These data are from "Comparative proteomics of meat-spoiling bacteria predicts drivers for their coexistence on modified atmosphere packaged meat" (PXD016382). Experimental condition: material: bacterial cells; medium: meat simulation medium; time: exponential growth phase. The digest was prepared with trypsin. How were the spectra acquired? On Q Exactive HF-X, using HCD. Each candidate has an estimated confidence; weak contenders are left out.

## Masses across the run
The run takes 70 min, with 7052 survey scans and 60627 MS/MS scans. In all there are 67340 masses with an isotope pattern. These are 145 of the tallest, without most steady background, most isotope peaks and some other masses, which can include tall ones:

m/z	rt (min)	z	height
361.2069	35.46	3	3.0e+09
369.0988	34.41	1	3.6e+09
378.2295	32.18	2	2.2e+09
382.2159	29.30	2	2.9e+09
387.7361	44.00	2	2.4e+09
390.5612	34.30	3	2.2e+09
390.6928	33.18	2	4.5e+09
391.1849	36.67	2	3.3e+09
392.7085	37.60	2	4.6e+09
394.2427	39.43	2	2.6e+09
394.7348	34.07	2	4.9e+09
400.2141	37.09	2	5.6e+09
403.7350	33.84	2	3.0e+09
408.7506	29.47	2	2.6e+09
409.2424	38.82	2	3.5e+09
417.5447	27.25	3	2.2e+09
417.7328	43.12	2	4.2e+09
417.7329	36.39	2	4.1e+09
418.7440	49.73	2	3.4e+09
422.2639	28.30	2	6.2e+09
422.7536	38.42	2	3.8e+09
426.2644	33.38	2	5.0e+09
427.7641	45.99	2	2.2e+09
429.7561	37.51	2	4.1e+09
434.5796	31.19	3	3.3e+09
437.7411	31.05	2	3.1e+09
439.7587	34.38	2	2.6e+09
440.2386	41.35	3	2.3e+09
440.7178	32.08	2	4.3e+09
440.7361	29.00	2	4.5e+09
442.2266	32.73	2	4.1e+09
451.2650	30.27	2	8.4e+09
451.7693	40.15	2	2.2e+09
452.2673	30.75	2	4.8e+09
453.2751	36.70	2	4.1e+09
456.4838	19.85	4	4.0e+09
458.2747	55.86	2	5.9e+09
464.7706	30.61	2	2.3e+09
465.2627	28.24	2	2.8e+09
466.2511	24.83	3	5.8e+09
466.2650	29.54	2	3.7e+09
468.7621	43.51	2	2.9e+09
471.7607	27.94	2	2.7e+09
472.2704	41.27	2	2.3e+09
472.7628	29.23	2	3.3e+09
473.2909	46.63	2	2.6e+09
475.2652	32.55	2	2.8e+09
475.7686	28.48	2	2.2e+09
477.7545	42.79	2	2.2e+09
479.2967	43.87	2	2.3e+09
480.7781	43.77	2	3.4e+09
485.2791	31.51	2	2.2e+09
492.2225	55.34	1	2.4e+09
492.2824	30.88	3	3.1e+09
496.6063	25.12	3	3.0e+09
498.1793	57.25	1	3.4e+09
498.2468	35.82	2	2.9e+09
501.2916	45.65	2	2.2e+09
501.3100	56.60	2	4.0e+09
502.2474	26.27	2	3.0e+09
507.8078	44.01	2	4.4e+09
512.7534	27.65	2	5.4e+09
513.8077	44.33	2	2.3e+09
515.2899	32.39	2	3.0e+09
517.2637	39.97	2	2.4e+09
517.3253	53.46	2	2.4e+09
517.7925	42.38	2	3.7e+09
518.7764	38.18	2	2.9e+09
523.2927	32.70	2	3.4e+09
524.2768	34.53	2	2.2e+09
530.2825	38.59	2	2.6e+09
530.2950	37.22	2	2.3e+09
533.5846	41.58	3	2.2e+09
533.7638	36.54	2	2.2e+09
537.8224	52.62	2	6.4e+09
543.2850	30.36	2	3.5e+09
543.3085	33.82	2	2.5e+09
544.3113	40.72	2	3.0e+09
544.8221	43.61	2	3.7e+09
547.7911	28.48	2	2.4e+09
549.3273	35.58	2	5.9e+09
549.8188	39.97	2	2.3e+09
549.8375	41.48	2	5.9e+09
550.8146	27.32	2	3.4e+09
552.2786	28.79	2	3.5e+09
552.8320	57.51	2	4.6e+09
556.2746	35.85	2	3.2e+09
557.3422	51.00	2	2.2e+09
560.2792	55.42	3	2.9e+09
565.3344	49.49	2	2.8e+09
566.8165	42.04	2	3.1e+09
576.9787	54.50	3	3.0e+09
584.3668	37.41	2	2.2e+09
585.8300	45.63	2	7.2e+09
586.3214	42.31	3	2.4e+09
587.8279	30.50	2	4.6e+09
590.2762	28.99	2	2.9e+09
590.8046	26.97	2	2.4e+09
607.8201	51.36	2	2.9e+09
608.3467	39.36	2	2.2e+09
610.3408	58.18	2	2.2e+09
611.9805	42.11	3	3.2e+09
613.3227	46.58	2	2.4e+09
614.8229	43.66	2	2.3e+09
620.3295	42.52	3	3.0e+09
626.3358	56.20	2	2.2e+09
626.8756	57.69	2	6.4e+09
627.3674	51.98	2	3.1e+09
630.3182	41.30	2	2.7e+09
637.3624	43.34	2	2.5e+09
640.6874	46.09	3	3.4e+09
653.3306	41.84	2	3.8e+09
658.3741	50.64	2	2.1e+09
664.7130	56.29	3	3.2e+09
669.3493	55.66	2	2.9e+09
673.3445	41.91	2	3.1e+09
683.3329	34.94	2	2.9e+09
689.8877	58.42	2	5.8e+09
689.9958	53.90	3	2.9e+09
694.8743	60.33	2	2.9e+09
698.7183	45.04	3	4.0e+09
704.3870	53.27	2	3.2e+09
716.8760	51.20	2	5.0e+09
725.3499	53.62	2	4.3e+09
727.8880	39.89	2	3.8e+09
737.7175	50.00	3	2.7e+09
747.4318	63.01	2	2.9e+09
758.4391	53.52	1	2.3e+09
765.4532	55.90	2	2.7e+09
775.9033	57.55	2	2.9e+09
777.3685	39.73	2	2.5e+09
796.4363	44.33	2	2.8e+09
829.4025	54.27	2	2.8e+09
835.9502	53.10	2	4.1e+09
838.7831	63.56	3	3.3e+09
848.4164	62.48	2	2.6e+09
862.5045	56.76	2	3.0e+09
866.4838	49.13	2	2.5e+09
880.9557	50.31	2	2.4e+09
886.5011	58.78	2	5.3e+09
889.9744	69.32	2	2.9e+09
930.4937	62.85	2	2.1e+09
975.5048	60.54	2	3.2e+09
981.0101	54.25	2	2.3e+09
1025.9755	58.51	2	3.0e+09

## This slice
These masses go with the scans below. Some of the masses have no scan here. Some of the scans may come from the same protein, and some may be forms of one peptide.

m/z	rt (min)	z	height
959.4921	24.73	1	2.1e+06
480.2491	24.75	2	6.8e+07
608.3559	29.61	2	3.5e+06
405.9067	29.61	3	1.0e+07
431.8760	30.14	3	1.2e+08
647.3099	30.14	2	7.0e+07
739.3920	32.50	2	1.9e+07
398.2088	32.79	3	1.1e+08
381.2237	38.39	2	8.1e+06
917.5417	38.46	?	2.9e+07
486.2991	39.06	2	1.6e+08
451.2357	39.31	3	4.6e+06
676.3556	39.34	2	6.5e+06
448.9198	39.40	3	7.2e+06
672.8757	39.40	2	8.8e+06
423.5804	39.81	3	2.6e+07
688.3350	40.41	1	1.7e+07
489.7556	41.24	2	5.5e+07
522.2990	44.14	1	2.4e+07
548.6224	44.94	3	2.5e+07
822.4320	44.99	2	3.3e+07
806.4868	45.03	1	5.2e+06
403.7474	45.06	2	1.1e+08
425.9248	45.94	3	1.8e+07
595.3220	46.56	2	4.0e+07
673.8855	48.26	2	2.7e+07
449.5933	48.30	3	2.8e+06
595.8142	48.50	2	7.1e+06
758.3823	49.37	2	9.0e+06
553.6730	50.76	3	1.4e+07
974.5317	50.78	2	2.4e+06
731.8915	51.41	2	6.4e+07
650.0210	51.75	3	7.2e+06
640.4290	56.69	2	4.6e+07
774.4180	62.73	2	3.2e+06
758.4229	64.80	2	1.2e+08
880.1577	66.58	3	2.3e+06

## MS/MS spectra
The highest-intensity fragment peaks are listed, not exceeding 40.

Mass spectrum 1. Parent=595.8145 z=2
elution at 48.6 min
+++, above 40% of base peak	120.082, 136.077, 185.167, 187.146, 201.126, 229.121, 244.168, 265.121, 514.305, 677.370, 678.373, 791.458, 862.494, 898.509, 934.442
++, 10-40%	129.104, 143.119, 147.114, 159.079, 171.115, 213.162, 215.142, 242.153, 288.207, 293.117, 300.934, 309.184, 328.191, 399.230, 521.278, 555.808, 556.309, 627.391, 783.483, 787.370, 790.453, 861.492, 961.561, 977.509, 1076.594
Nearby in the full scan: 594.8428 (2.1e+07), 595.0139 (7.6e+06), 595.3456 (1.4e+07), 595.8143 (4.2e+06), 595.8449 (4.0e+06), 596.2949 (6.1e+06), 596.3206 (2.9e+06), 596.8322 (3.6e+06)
Proposed sequence: YEN(+0.98)GVIPELR (99%)
From: Methionine--tRNA ligase (metG, A0AB35FXN5)
Peak annotations: 136.077 Imm-Y, 265.121 a2, 288.207 y2, 293.117 b2, 514.305 y4, 627.391 y5, 783.483 y7, 898.509 y8

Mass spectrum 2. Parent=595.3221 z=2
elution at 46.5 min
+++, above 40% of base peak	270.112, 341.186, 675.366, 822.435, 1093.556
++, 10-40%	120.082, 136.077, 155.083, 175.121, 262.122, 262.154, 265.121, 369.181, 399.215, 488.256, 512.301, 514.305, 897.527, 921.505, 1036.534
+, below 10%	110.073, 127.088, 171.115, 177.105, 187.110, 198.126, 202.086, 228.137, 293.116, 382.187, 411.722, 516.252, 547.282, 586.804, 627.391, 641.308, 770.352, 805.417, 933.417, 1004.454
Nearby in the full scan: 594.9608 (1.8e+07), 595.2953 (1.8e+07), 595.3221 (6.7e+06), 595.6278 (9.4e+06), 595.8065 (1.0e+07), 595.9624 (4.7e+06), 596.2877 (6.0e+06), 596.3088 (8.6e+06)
Against scan 1, the neutral mass is about 0.98 Da lighter. The peaks in common include that scan's b2, y4 and y5. Moved by the same mass: scan 1's y8 to 897.527.
Proposed sequence: YENGVIPELR (90%)
From: Methionine--tRNA ligase (metG, A0AB35FXN5)
Peak annotations: 136.077 Imm-Y, 175.121 y1, 265.121 a2, 293.116 b2, 514.305 y4, 586.804 precursor-NH3(2+), 627.391 y5, 897.527 y8
Another precursor seems to contribute: IGGFVTGFAYENENHK, charge 3, m/z 594.96; its peaks: 171.115 b2, 228.137 b3, 641.308 y5, 770.352 y6, 933.417 y7, 1004.454 y8

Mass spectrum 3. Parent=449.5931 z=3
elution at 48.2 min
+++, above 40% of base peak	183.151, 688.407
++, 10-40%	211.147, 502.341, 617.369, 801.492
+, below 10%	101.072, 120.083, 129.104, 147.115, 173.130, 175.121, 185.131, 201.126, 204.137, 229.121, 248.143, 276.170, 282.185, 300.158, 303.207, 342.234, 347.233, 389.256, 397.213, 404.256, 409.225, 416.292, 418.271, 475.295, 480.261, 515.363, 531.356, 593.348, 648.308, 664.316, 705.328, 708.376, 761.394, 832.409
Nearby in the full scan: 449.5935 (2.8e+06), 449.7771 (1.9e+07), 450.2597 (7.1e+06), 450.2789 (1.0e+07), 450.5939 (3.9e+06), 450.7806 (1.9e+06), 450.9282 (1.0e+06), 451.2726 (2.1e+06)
Proposed sequence: KWYADPAVLVGK (90%)
From: Methionine--tRNA ligase (metG, A0AB35FXN5)
Peak annotations: 129.104 y1-H2O, 147.115 y1, 204.137 y2, 303.207 y3, 342.234 y7(2+), 416.292 y4, 515.363 y5, 664.316 b5, 832.409 b7

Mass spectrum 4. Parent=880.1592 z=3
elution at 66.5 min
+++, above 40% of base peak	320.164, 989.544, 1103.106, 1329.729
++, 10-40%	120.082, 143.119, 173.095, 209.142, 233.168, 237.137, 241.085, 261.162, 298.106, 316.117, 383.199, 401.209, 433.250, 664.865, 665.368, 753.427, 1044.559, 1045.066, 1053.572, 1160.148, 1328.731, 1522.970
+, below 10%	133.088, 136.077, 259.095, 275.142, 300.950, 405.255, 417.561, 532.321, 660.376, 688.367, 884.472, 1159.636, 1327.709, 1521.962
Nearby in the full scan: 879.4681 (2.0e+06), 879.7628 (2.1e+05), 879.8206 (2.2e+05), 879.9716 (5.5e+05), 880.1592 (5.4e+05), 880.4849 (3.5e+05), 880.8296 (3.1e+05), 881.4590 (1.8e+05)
Proposed sequence: TAFIVQPLFDYLSQPRPAALFSR as its M+1 isotope (90%)
From: Sugar transferase (KII88_01930, A0AB35FXD3)
Peak annotations: 120.082 Imm-F, 136.077 Imm-Y, 173.095 b2, 233.168 FI-CO internal, 261.162 FI internal, 320.164 b3, 405.255 a4, 433.250 b4, 532.321 b5, 660.376 b6, 753.427 y13(2+), 884.472 y15(2+), 989.544 y17(2+), 1044.559 y18-H2O(2+), 1045.066 y18-NH3(2+), 1053.572 y18(2+), 1103.106 y19(2+)

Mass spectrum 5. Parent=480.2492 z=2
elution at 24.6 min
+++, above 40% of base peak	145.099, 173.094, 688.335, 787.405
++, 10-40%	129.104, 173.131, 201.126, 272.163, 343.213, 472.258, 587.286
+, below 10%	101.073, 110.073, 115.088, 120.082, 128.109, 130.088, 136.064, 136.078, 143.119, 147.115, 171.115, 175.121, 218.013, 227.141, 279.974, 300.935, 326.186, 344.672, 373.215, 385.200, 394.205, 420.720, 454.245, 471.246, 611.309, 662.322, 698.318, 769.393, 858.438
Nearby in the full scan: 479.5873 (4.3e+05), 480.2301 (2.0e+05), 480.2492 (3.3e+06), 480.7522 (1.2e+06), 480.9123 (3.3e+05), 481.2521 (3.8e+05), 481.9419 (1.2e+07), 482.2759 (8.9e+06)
Proposed sequence: TAVTDEPAR (99%)
From: Methionine--tRNA ligase (metG, A0AB35FXN5)
Peak annotations: 143.119 AV-CO internal, 145.099 a2, 171.115 AV internal, 173.094 b2, 173.131 VT-CO internal, 175.121 y1, 201.126 VT internal, 272.163 b3, 326.186 y3-NH3, 343.213 y3, 344.672 y6(2+), 373.215 b4, 385.200 y7-H2O(2+), 394.205 y7(2+), 420.720 y8-H2O(2+), 454.245 y4-H2O, 471.246 precursor-H2O(2+), 472.258 y4, 587.286 y5, 688.335 y6, 769.393 y7-H2O, 787.405 y7, 858.438 y8

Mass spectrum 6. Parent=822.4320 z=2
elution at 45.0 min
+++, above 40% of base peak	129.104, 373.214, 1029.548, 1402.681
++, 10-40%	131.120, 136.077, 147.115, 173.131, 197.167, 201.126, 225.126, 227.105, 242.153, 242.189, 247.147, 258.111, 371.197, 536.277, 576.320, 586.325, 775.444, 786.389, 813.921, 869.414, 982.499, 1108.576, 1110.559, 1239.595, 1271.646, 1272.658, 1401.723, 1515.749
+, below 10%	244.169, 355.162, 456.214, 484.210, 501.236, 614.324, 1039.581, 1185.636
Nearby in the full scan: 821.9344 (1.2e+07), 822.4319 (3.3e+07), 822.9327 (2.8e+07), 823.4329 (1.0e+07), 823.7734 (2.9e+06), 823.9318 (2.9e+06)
Proposed sequence: KIYEQLGFEYPEK (99%)
From: Methionine--tRNA ligase (metG, A0AB35FXN5)
Peak annotations: 129.104 y1-H2O, 136.077 Imm-Y, 147.115 y1, 242.189 b2, 371.197 EQL internal, 373.214 y3, 536.277 y4, 775.444 b6, 813.921 precursor-NH3(2+), 869.414 y7, 982.499 y8, 1108.576 b9, 1110.559 y9, 1239.595 y10, 1271.646 b10, 1272.658 b10 isotope, 1515.749 y12

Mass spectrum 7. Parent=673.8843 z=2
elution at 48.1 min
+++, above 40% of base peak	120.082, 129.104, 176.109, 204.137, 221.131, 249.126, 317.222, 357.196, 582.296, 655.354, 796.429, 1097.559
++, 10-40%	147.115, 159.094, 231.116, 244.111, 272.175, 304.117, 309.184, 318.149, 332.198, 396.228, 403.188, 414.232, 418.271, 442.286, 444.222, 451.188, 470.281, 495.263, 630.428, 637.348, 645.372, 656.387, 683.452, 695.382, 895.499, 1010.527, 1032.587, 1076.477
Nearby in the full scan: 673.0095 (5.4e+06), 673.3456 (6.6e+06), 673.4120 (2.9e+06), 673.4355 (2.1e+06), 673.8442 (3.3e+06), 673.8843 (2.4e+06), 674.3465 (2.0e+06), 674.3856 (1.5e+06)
Proposed sequence: KWYADPAVLVGK (90%)
From: Methionine--tRNA ligase (metG, A0AB35FXN5)
Peak annotations: 129.104 y1-H2O, 147.115 y1, 159.094 Imm-W, 204.137 y2, 683.452 y7, 1032.587 y10

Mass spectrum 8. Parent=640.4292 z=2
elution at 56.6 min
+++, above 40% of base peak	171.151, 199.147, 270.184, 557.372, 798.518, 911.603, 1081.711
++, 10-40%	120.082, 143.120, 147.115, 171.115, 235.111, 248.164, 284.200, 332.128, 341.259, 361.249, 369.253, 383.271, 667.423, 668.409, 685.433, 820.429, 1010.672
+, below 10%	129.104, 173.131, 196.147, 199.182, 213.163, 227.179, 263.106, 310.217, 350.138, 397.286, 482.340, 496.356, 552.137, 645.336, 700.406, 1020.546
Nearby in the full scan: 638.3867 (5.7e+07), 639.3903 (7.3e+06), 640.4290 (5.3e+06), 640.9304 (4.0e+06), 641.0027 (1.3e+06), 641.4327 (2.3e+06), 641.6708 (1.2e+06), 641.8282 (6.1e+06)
Proposed sequence: VVAVLLQPVLTK (99%)
From: Methionine--tRNA ligase (metG, A0AB35FXN5)
Peak annotations: 129.104 y1-H2O, 143.120 VA-CO internal, 147.115 y1, 171.115 VA internal, 171.151 a2, 199.147 b2, 199.182 LL-CO internal, 213.163 VL internal, 227.179 LL internal, 248.164 y2, 270.184 b3, 284.200 AVL internal, 310.217 PVL internal, 341.259 a4, 361.249 y3, 369.253 b4, 383.271 VAVL internal, 397.286 AVLL internal, 482.340 b5, 557.372 y5, 667.423 y6-H2O, 668.409 y6-NH3, 685.433 y6, 798.518 y7, 911.603 y8, 1010.672 y9, 1081.711 y10

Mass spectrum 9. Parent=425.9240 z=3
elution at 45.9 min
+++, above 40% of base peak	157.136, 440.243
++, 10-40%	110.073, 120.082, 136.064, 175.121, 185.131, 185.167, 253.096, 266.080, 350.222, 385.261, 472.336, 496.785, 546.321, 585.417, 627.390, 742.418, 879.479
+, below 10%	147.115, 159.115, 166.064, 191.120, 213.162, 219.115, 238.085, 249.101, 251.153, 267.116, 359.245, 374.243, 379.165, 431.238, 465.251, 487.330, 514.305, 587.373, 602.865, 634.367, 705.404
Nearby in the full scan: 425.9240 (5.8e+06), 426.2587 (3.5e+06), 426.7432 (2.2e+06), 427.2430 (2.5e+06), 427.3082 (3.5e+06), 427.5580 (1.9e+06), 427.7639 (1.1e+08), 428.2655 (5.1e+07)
Proposed sequence: AIVIHDIEPLR (99%)
From: Sugar transferase (KII88_01930, A0AB35FXD3)
Peak annotations: 110.073 Imm-H, 157.136 a2, 175.121 y1, 185.131 b2, 185.167 IV-CO internal, 213.162 IV internal, 251.153 IH internal, 253.096 HD internal, 350.222 VIH internal, 385.261 y3, 431.238 y7-H2O(2+), 440.243 y7(2+), 465.251 VIHD internal, 496.785 y8(2+), 514.305 y4, 546.321 y9(2+), 602.865 y10(2+), 627.390 y5, 742.418 y6, 879.479 y7
Another precursor seems to contribute: FAM(+15.99)IGLGK, charge 2, m/z 426.74; its peaks: 147.115 y1, 219.115 b2, 374.243 y4, 487.330 y5, 634.367 y6, 705.404 y7

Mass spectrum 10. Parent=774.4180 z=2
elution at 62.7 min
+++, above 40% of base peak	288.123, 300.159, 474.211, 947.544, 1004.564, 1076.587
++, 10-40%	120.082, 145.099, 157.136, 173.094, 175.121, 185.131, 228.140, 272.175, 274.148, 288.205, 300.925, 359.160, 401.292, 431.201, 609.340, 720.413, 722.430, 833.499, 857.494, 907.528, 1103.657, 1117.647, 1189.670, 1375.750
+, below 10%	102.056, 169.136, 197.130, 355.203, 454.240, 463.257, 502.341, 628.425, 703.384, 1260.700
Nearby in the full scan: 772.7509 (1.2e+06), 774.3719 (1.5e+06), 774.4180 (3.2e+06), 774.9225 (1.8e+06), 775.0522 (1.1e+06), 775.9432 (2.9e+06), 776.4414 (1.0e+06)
Proposed sequence: TADALENIW(+31.99)TIIR (90%)
From: Methionine--tRNA ligase (metG, A0AB35FXN5)
Peak annotations: 102.056 Imm-E, 145.099 a2, 157.136 AL-CO internal, 173.094 b2, 175.121 y1, 185.131 AL internal, 228.140 NI internal, 288.123 b3, 288.205 y2, 300.159 DAL internal, 359.160 b4, 401.292 y3, 454.240 b5-H2O, 502.341 y4, 703.384 y5-NH3, 720.413 y5, 833.499 y6, 947.544 y7, 1076.587 y8, 1189.670 y9, 1260.700 y10, 1375.750 y11

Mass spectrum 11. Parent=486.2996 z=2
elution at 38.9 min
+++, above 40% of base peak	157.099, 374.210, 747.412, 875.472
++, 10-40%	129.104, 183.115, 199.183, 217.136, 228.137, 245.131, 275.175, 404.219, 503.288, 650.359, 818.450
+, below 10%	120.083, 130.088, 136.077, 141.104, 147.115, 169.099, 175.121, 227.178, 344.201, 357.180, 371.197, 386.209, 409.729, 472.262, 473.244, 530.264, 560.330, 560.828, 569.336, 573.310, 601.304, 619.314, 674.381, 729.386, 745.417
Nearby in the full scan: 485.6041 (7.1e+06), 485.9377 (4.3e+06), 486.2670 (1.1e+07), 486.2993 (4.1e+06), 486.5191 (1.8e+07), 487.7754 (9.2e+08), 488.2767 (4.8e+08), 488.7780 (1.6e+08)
Proposed sequence: IIAGEIVEK (30%)
From: Methionine--tRNA ligase (metG, A0AB35FXN5), if the peptide is right
Peak annotations: 129.104 y1-H2O, 130.088 y1-NH3, 147.115 y1, 199.183 a2, 227.178 b2, 674.381 y6, 745.417 y7

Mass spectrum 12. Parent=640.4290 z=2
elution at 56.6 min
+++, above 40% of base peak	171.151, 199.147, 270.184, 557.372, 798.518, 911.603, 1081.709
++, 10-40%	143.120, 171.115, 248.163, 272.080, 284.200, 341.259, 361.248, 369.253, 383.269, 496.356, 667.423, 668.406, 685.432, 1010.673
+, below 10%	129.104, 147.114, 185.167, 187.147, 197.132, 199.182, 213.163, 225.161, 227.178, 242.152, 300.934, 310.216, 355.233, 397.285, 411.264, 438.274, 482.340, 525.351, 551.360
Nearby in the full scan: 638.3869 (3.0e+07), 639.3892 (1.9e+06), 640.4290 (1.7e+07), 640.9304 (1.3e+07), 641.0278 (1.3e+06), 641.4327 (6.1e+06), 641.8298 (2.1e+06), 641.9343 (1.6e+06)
Same precursor as scan 8 and at about the same time. Shared peaks include scan 8's y2, y3, y5, y6, y7, y8, y9 and y10.
Proposed sequence: VVAVLLQPVLTK (99%)
From: Methionine--tRNA ligase (metG, A0AB35FXN5)
Peak annotations: 129.104 y1-H2O, 143.120 VA-CO internal, 147.114 y1, 171.115 VA internal, 171.151 a2, 185.167 VL-CO internal, 197.132 PV internal, 199.147 b2, 199.182 LL-CO internal, 213.163 VL internal, 227.178 LL internal, 242.152 LQ internal, 248.163 y2, 270.184 b3, 284.200 AVL internal, 310.216 PVL internal, 341.259 a4, 361.248 y3, 369.253 b4, 383.269 VAVL internal, 397.285 AVLL internal, 411.264 PVLT internal, 438.274 LQPV internal, 482.340 b5, 557.372 y5, 667.423 y6-H2O, 668.406 y6-NH3, 685.432 y6, 798.518 y7, 911.603 y8, 1010.673 y9, 1081.709 y10

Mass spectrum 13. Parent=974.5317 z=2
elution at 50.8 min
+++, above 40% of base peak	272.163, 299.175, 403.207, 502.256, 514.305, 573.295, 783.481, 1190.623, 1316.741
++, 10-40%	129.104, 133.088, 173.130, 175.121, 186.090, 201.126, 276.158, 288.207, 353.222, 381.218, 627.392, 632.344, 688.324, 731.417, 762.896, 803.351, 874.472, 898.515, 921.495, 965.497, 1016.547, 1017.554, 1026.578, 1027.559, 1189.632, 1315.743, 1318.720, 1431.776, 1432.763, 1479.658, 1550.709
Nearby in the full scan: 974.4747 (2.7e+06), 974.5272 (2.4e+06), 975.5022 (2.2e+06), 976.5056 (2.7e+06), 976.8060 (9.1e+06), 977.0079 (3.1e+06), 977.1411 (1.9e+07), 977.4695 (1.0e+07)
Compared with scan 1, this peptide measures about 757.43 Da heavier. Shared peaks include scan 1's y2, y4, y5, y7 and y8.
Proposed sequence: TVAMINKYEN(+0.98)GVIPELR (99%)
From: Methionine--tRNA ligase (metG, A0AB35FXN5)
Peak annotations: 173.130 a2, 175.121 y1, 201.126 b2, 272.163 b3, 288.207 y2, 403.207 b4, 514.305 y4, 627.392 y5, 783.481 y7, 874.472 y15(2+), 898.515 y8, 921.495 b8, 1027.559 y9, 1190.623 y10, 1318.720 y11, 1432.763 y12

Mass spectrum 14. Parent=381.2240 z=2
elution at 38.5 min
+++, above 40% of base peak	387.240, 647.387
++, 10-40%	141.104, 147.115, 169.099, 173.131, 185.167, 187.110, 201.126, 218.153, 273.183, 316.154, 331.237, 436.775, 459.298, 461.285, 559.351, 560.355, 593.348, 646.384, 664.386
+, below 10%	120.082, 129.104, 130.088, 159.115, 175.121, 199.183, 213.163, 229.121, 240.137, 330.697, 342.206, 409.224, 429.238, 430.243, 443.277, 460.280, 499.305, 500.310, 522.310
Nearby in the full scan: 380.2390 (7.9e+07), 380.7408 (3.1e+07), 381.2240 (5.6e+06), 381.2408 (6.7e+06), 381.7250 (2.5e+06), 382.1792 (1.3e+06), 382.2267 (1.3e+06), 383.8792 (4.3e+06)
Proposed sequence: PAALFSR (98%)
From: Sugar transferase (KII88_01930, A0AB35FXD3)
Peak annotations: 120.082 Imm-F, 141.104 a2, 169.099 b2, 175.121 y1, 240.137 b3, 409.224 y3, 522.310 y4, 593.348 y5, 664.386 y6

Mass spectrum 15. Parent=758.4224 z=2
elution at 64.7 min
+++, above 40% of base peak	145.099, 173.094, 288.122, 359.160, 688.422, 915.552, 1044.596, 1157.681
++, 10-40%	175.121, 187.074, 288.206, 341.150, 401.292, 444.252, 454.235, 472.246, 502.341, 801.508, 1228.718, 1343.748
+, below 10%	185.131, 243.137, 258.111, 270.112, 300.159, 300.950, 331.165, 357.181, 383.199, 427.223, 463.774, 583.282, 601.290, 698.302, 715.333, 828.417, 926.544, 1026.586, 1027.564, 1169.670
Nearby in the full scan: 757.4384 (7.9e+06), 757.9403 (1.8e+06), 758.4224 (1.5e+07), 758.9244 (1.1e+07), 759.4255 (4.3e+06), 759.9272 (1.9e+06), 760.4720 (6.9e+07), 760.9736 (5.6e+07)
Compared with scan 10, this peptide measures about 31.99 Da lighter. The peaks in common include that scan's b2, b3, b4, y1, y2, y3 and y4. Moved by the same mass: scan 10's y5 to 688.422, y6 to 801.508, y7 to 915.552, y8 to 1044.596, y9 to 1157.681.
Proposed sequence: TADALENIWTIIR (99%)
From: Methionine--tRNA ligase (metG, A0AB35FXN5)
Peak annotations: 145.099 a2, 173.094 b2, 175.121 y1, 185.131 AL internal, 187.074 AD internal, 243.137 LE internal, 258.111 ADA internal, 270.112 b3-H2O, 288.122 b3, 288.206 y2, 300.159 DAL internal, 331.165 a4, 341.150 b4-H2O, 357.181 LEN internal, 359.160 b4, 401.292 y3, 444.252 a5, 454.235 b5-H2O, 472.246 b5, 502.341 y4, 583.282 b6-H2O, 601.290 b6, 688.422 y5, 698.302 b7-NH3, 715.333 b7, 801.508 y6, 828.417 b8, 915.552 y7, 1026.586 y8-H2O, 1027.564 y8-NH3, 1044.596 y8, 1157.681 y9, 1228.718 y10, 1343.748 y11

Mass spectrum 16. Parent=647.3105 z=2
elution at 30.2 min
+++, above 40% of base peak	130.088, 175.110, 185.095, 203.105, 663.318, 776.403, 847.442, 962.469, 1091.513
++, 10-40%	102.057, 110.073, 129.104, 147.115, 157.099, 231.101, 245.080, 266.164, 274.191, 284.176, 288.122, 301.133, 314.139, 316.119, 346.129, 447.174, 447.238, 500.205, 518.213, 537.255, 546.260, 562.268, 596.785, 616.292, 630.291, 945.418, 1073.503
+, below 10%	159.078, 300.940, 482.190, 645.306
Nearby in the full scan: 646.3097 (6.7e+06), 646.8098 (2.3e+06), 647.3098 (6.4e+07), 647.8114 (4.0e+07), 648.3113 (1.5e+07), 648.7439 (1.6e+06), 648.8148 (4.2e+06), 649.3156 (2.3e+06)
Proposed sequence: TTEDAITDYHK (99%)
From: Methionine--tRNA ligase (metG, A0AB35FXN5)
Peak annotations: 102.057 Imm-E, 110.073 Imm-H, 129.104 y1-H2O, 130.088 y1-NH3, 147.115 y1, 175.110 a2, 185.095 b2-H2O, 203.105 b2, 231.101 TE internal, 245.080 ED internal, 266.164 y2-H2O, 284.176 y2, 301.133 YH internal, 314.139 b3-H2O, 316.119 EDA internal, 346.129 TED internal, 447.174 b4, 447.238 y3, 500.205 b5-H2O, 518.213 b5, 537.255 y9-H2O(2+), 546.260 y9(2+), 562.268 y4, 596.785 y10(2+), 645.306 y5-H2O, 663.318 y5, 776.403 y6, 847.442 y7, 962.469 y8, 1073.503 y9-H2O, 1091.513 y9

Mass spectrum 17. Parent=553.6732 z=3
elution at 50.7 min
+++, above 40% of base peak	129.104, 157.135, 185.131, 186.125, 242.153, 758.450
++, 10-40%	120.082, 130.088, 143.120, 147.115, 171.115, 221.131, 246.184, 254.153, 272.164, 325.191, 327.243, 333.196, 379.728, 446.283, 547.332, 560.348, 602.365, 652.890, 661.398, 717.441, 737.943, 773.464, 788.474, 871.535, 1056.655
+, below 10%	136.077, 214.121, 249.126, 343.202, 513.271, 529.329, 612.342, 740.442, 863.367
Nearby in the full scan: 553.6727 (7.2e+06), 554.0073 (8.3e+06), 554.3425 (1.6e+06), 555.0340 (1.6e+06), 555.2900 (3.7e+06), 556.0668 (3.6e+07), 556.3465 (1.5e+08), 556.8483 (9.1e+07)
Proposed sequence: IAGLTFGKLPTGGTVVK (99%)
From: Methionine--tRNA ligase (metG, A0AB35FXN5)
Peak annotations: 120.082 Imm-F, 129.104 y1-H2O, 130.088 y1-NH3, 143.120 GL-CO internal, 147.115 y1, 157.135 a2, 171.115 GL internal, 185.131 b2, 186.125 GK internal, 221.131 TF-CO internal, 242.153 b3, 246.184 y2, 249.126 TF internal, 272.164 y6-NH3(2+), 327.243 y3-H2O, 333.196 FGK internal, 343.202 AGLT internal, 379.728 y8(2+), 446.283 FGKL internal, 513.271 PTGGTV internal, 560.348 y6, 602.365 y12(2+), 652.890 y13(2+), 661.398 y7, 737.943 y15(2+), 740.442 y8-H2O, 758.450 y8, 773.464 y16(2+), 788.474 b8, 871.535 y9, 1056.655 y11

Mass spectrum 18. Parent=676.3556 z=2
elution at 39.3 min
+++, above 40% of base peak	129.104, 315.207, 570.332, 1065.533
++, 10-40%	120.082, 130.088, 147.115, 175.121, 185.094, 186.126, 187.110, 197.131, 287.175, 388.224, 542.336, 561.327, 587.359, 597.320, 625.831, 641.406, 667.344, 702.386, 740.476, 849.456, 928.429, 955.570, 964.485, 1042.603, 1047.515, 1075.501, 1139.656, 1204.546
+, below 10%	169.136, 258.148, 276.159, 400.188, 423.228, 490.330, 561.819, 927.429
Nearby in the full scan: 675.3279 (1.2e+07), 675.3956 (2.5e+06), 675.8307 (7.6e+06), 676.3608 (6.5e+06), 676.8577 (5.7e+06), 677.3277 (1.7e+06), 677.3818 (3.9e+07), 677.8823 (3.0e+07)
Proposed sequence: TGKTDFDEALVR (99%)
From: Methionine--tRNA ligase (metG, A0AB35FXN5)
Peak annotations: 120.082 Imm-F, 175.121 y1, 287.175 b3, 388.224 b4, 570.332 y5-NH3, 587.359 y5, 597.320 y10(2+), 625.831 y11(2+), 667.344 precursor-H2O(2+), 702.386 y6, 849.456 y7, 964.485 y8, 1047.515 y9-H2O, 1065.533 y9

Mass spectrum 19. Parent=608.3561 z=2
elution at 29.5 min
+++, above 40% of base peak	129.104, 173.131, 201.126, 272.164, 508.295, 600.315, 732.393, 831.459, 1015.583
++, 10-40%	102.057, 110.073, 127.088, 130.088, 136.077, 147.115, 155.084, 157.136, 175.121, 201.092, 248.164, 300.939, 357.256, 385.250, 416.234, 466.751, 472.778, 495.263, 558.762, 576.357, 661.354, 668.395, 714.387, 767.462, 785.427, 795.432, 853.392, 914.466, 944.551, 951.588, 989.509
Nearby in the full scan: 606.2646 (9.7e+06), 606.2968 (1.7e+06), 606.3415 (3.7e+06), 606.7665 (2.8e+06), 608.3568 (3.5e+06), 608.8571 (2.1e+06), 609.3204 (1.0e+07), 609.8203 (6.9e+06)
Proposed sequence: TVAIVANM(+15.99)KPR (99%)
From: Methionine--tRNA ligase (metG, A0AB35FXN5)
Peak annotations: 173.131 a2, 175.121 y1, 201.126 b2, 272.164 b3, 357.256 a4, 385.250 b4, 416.234 y7(2+), 472.778 y8(2+), 508.295 y9(2+), 576.357 precursor-CH4SO(2+), 661.354 y5, 668.395 y6-CH4SO, 732.393 y6, 767.462 y7-CH4SO, 831.459 y7, 944.551 y8, 951.588 y9-CH4SO, 1015.583 y9

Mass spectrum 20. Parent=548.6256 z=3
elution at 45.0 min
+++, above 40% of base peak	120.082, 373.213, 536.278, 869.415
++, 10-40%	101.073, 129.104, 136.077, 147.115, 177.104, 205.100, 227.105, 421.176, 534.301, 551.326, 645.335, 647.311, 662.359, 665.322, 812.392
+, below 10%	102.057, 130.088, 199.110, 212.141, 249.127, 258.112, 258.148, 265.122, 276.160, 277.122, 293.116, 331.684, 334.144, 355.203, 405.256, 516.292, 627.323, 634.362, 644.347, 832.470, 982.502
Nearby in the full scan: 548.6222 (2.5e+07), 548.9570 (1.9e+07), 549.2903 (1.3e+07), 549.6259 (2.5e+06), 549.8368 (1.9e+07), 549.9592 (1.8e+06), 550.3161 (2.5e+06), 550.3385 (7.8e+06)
Same neutral mass as scan 6, at another charge and at about the same time. Shared peaks include scan 6's y1, y3, y4, y7 and y8.
Proposed sequence: KIYEQLGFEYPEK (90%)
From: Methionine--tRNA ligase (metG, A0AB35FXN5)
Peak annotations: 101.073 Imm-Q, 102.057 Imm-E, 120.082 Imm-F, 129.104 y1-H2O, 130.088 y1-NH3, 136.077 Imm-Y, 147.115 y1, 177.104 GF-CO internal, 199.110 PE-CO internal, 205.100 GF internal, 227.105 PE internal, 249.127 FE-CO internal, 258.112 EQ internal, 258.148 y2-H2O, 265.122 YE-CO internal, 276.160 y2, 277.122 FE internal, 293.116 YE internal, 331.684 b5(2+), 334.144 GFE internal, 355.203 y3-H2O, 373.213 y3, 405.256 b3, 421.176 YEQ internal, 516.292 b4-H2O, 534.301 b4, 536.278 y4, 627.323 b10-H2O(2+), 634.362 a5, 644.347 b5-H2O, 645.335 b5-NH3, 647.311 y5-H2O, 662.359 b5, 665.322 y5, 812.392 y6, 832.470 b7, 869.415 y7, 982.502 y8

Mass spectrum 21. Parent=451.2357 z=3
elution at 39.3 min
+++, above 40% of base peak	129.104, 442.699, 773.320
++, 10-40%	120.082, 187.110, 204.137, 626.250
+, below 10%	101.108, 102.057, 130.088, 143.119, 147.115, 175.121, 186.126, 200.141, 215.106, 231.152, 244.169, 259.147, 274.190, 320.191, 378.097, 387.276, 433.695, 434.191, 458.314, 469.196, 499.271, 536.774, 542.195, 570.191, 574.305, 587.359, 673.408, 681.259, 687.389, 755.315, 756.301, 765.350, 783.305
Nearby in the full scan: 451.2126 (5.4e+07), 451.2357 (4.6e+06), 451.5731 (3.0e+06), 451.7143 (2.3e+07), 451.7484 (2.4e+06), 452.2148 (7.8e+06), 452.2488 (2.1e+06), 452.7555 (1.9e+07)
Proposed sequence: TGKTDFDEALVR (90%)
From: Methionine--tRNA ligase (metG, A0AB35FXN5)
Peak annotations: 101.108 Imm-K, 102.057 Imm-E, 120.082 Imm-F, 175.121 y1, 274.190 y2, 387.276 y3, 458.314 y4, 587.359 y5, 765.350 b7

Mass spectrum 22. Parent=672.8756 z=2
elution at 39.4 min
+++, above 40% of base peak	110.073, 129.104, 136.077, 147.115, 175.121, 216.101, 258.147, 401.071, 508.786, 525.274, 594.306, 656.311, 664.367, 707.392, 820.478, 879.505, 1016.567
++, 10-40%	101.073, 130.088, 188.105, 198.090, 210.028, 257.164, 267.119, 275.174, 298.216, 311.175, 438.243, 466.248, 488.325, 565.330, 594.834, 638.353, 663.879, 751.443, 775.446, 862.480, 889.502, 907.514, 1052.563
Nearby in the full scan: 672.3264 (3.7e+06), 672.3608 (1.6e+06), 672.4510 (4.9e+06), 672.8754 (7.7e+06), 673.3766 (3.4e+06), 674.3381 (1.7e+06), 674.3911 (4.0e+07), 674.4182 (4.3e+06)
Proposed sequence: NTLHQLISYQK (99%)
From: Sugar transferase (KII88_01930, A0AB35FXD3)
Peak annotations: 101.073 Imm-Q, 110.073 Imm-H, 129.104 y1-H2O, 130.088 y1-NH3, 136.077 Imm-Y, 147.115 y1, 188.105 a2, 198.090 b2-H2O, 216.101 b2, 257.164 y2-H2O, 258.147 y2-NH3, 275.174 y2, 311.175 b3-H2O, 438.243 y3, 466.248 b4, 508.786 y8(2+), 525.274 y4, 565.330 y9(2+), 594.306 b5, 638.353 y5, 664.367 precursor-NH3(2+), 707.392 b6, 751.443 y6, 820.478 b7, 862.480 y7-NH3, 879.505 y7, 889.502 b8-H2O, 907.514 b8, 1016.567 y8, 1052.563 b9-H2O

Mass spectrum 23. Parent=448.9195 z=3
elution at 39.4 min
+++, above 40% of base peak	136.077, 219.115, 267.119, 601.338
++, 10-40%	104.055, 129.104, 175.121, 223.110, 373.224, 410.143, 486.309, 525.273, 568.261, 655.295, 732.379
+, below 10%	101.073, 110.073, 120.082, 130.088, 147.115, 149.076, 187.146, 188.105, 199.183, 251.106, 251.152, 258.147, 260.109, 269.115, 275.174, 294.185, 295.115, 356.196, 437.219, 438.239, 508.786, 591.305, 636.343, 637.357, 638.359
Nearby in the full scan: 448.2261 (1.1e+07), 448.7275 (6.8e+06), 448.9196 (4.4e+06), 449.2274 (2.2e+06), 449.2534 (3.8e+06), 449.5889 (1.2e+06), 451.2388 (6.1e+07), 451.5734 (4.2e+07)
The same neutral mass as scan 22, at another charge and at about the same time. Shared peaks include that scan's y1, y2, y3, y4, y5 and y8(2+).
Proposed sequence: NTLHQLISYQK (99%)
From: Sugar transferase (KII88_01930, A0AB35FXD3)
Peak annotations: 101.073 Imm-Q, 110.073 Imm-H, 129.104 y1-H2O, 130.088 y1-NH3, 136.077 Imm-Y, 147.115 y1, 188.105 a2, 258.147 y2-NH3, 275.174 y2, 438.239 y3, 508.786 y8(2+), 525.273 y4, 591.305 b10-NH3(2+), 638.359 y5
Another precursor seems to contribute: YMDLPTR, charge 2, m/z 448.22; its peaks: 175.121 y1, 295.115 b2, 373.224 y3, 410.143 b3, 486.309 y4, 601.338 y5, 732.379 y6

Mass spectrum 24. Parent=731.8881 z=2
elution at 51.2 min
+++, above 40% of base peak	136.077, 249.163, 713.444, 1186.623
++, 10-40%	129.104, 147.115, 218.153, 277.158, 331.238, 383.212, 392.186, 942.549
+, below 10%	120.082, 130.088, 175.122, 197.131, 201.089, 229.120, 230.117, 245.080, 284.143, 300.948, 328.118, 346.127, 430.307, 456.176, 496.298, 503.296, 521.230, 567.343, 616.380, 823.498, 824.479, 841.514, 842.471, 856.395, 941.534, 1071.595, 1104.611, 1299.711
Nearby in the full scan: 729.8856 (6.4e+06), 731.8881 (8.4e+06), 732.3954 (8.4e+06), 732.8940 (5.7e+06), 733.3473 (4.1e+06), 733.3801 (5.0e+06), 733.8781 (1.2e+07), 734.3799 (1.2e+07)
Proposed sequence: YIDETQPWVLAK (90%)
From: Methionine--tRNA ligase (metG, A0AB35FXN5)
Peak annotations: 129.104 y1-H2O, 130.088 y1-NH3, 136.077 Imm-Y, 147.115 y1, 218.153 y2, 229.120 ID internal, 230.117 TQ internal, 245.080 DE internal, 249.163 a2, 277.158 b2, 284.143 PW internal, 328.118 DET-H2O internal, 331.238 y3, 346.127 DET internal, 383.212 PWV internal, 392.186 b3, 430.307 y4, 496.298 PWVL internal, 521.230 b4, 713.444 y6, 824.479 y7-NH3, 942.549 y8, 1071.595 y9, 1186.623 y10, 1299.711 y11

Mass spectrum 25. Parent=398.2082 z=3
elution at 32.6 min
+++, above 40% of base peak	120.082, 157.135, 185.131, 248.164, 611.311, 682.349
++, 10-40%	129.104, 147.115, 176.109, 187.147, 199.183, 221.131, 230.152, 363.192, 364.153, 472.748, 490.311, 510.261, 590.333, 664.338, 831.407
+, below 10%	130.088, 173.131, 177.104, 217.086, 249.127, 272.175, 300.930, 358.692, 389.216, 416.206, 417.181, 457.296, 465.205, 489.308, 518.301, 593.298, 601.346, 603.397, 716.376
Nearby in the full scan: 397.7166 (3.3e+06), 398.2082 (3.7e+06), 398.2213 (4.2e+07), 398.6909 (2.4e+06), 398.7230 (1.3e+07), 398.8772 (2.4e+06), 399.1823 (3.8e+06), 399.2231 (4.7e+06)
Proposed sequence: FTLDDGSGKPR (99%)
From: Methionine--tRNA ligase (metG, A0AB35FXN5)
Peak annotations: 120.082 Imm-F, 221.131 a2, 249.127 b2, 272.175 y2, 358.692 y7(2+), 416.206 y8(2+), 457.296 y4, 472.748 y9(2+), 601.346 y6, 716.376 y7, 831.407 y8

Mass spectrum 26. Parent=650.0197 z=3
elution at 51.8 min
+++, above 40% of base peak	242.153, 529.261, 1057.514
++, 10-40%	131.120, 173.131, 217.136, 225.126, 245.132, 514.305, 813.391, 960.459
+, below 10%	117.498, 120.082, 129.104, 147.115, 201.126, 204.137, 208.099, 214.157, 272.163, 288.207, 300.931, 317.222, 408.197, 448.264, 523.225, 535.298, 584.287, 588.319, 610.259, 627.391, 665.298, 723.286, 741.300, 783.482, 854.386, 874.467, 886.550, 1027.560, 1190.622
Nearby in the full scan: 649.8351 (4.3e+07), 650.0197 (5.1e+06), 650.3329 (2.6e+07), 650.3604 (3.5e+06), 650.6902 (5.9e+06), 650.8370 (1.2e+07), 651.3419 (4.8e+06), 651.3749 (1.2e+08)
The same neutral mass as scan 13, in a different charge state. Shared peaks include that scan's b3, y2, y4, y5, y7, y9, y10 and y15(2+).
Proposed sequence: TVAMINKYEN(+0.98)GVIPELR (85%)
From: Methionine--tRNA ligase (metG, A0AB35FXN5)
Peak annotations: 173.131 a2, 201.126 b2, 272.163 b3, 288.207 y2, 514.305 y4, 627.391 y5, 783.482 y7, 874.467 y15(2+), 1027.560 y9, 1190.622 y10

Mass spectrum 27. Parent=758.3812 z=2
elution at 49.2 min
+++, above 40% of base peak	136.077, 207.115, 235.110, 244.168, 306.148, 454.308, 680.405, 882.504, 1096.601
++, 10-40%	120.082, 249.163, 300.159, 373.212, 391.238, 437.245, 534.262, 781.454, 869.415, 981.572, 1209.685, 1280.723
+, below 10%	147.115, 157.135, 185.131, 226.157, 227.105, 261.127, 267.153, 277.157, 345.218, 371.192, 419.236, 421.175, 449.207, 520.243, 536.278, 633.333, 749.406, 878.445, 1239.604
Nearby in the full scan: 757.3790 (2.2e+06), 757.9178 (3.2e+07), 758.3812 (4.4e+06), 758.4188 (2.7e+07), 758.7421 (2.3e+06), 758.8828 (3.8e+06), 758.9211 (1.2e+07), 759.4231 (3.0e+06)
Compared with scan 6, the neutral mass is about 128.10 Da lighter. The peaks in common include scan 6's y1, y3, y4, y7 and y10.
Proposed sequence: IYEQLGFEYPEK (80%) or IYEQLGFEYEPK (20%)
From: Methionine--tRNA ligase (metG, A0AB35FXN5), if the peptide is right
Peak annotations, assuming the first: 120.082 Imm-F, 136.077 Imm-Y, 147.115 y1, 249.163 a2, 277.157 b2, 373.212 y3, 534.262 b4, 536.278 y4, 869.415 y7, 1239.604 y10
Another precursor seems to contribute: YAALDVTTPEPLPK, charge 2, m/z 757.92; its peaks: 235.110 b2, 244.168 y2, 306.148 b3, 419.236 b4, 454.308 y4, 633.333 b6, 680.405 y6, 781.454 y7, 882.504 y8, 981.572 y9, 1096.601 y10, 1209.685 y11, 1280.723 y12

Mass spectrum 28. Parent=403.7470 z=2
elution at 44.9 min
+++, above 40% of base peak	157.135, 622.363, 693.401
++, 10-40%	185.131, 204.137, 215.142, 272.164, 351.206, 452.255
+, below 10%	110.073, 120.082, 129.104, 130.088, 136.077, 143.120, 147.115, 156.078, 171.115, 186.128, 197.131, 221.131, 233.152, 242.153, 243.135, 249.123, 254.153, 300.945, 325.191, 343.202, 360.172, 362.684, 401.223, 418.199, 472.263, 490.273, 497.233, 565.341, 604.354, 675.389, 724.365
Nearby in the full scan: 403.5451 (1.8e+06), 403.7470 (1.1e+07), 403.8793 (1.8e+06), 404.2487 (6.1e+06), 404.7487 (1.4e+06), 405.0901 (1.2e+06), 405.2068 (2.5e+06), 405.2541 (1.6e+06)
Relative to scan 17, the neutral mass is about 852.52 Da lighter. Shared peaks include scan 17's b2, b3 and y1. Moved by the same mass: scan 17's y11 to 204.137 (y2 here).
Proposed sequence: IAGLTFGK (99%)
From: Methionine--tRNA ligase (metG, A0AB35FXN5)
Peak annotations: 120.082 Imm-F, 129.104 y1-H2O, 130.088 y1-NH3, 143.120 GL-CO internal, 147.115 y1, 157.135 a2, 171.115 GL internal, 185.131 b2, 186.128 y2-H2O, 197.131 LT-H2O internal, 204.137 y2, 215.142 LT internal, 242.153 b3, 254.153 GLT-H2O internal, 272.164 GLT internal, 343.202 AGLT internal, 351.206 y3, 452.255 y4, 565.341 y5, 604.354 y6-H2O, 622.363 y6, 675.389 y7-H2O, 693.401 y7

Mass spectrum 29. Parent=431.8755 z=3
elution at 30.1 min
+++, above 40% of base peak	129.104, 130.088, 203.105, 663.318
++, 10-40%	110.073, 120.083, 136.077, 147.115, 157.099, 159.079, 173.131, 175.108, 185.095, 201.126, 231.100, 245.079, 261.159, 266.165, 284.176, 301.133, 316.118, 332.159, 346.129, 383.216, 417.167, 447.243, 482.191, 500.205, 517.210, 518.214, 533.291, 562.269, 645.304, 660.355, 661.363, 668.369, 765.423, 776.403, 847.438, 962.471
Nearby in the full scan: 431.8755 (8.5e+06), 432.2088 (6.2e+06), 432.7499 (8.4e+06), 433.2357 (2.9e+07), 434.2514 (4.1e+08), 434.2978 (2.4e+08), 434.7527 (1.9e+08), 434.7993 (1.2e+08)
The same neutral mass as scan 16, at another charge and at about the same time. Shared peaks include scan 16's y1, y2, y3, y4, y5, y6, y7 and y8.
Proposed sequence: TTEDAITDYHK (99%)
From: Methionine--tRNA ligase (metG, A0AB35FXN5)
Peak annotations: 110.073 Imm-H, 129.104 y1-H2O, 130.088 y1-NH3, 136.077 Imm-Y, 147.115 y1, 175.108 a2, 185.095 b2-H2O, 203.105 b2, 231.100 TE internal, 245.079 ED internal, 266.165 y2-H2O, 284.176 y2, 301.133 YH internal, 316.118 EDA internal, 332.159 y5(2+), 346.129 TED internal, 417.167 TEDA internal, 447.243 y3, 500.205 b5-H2O, 517.210 TDYH internal, 518.214 b5, 562.269 y4, 645.304 y5-H2O, 663.318 y5, 776.403 y6, 847.438 y7, 962.471 y8

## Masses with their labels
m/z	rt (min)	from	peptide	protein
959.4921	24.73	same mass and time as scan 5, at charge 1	TAVTDEPAR	metG
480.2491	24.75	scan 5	TAVTDEPAR	metG
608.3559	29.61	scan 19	TVAIVANM(+15.99)KPR	metG
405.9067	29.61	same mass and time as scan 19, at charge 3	TVAIVANM(+15.99)KPR	metG
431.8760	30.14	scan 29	TTEDAITDYHK	metG
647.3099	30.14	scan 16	TTEDAITDYHK	metG
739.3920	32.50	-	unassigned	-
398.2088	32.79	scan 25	FTLDDGSGKPR	metG
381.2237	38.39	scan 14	PAALFSR	Sugar transferase (A0AB35FXD3)
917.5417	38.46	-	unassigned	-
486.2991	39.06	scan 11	IIAGEIVEK (only a guess)	metG, if the peptide is right
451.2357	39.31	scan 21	TGKTDFDEALVR	metG
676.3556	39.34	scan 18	TGKTDFDEALVR	metG
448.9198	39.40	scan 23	NTLHQLISYQK	Sugar transferase (A0AB35FXD3)
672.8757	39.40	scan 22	NTLHQLISYQK	Sugar transferase (A0AB35FXD3)
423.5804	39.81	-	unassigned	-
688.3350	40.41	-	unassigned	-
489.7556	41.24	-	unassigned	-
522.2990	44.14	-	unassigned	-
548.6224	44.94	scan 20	KIYEQLGFEYPEK	metG
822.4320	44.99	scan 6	KIYEQLGFEYPEK	metG
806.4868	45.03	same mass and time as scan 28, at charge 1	IAGLTFGK	metG
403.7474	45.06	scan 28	IAGLTFGK	metG
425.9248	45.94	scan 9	AIVIHDIEPLR	Sugar transferase (A0AB35FXD3)
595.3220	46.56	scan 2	YENGVIPELR	metG
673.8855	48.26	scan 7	KWYADPAVLVGK	metG
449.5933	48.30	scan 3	KWYADPAVLVGK	metG
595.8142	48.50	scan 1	YEN(+0.98)GVIPELR	metG
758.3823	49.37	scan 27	IYEQLGFEYPEK (uncertain)	metG, if the peptide is right
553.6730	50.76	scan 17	IAGLTFGKLPTGGTVVK	metG
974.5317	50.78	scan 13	TVAMINKYEN(+0.98)GVIPELR	metG
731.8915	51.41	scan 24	YIDETQPWVLAK	metG
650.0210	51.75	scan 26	TVAMINKYEN(+0.98)GVIPELR	metG
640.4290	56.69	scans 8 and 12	VVAVLLQPVLTK	metG
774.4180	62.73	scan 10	TADALENIW(+31.99)TIIR	metG
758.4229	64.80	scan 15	TADALENIWTIIR	metG
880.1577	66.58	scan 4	TAFIVQPLFDYLSQPRPAALFSR as its M+1 isotope	Sugar transferase (A0AB35FXD3)

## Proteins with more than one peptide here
- Scans 1, 2, 3, 5, 6, 7, 8, 10, 12, 13, 15, 16, 17, 18, 19, 20, 21, 24, 25, 26, 28 and 29: 14 peptides of Methionine--tRNA ligase (metG, A0AB35FXN5). These scans cover residues 404-443, 450-462, 467-478, 499-510, 514-526, 530-546, 586-594, 627-637 and 645-667 of its 703 residues. Scans 11 and 27 may belong here too.
- Scans 4, 9, 14, 22 and 23: 4 peptides of Sugar transferase (KII88_01930, A0AB35FXD3). These scans cover residues 96-106, 142-164 and 320-330 of its 336 residues.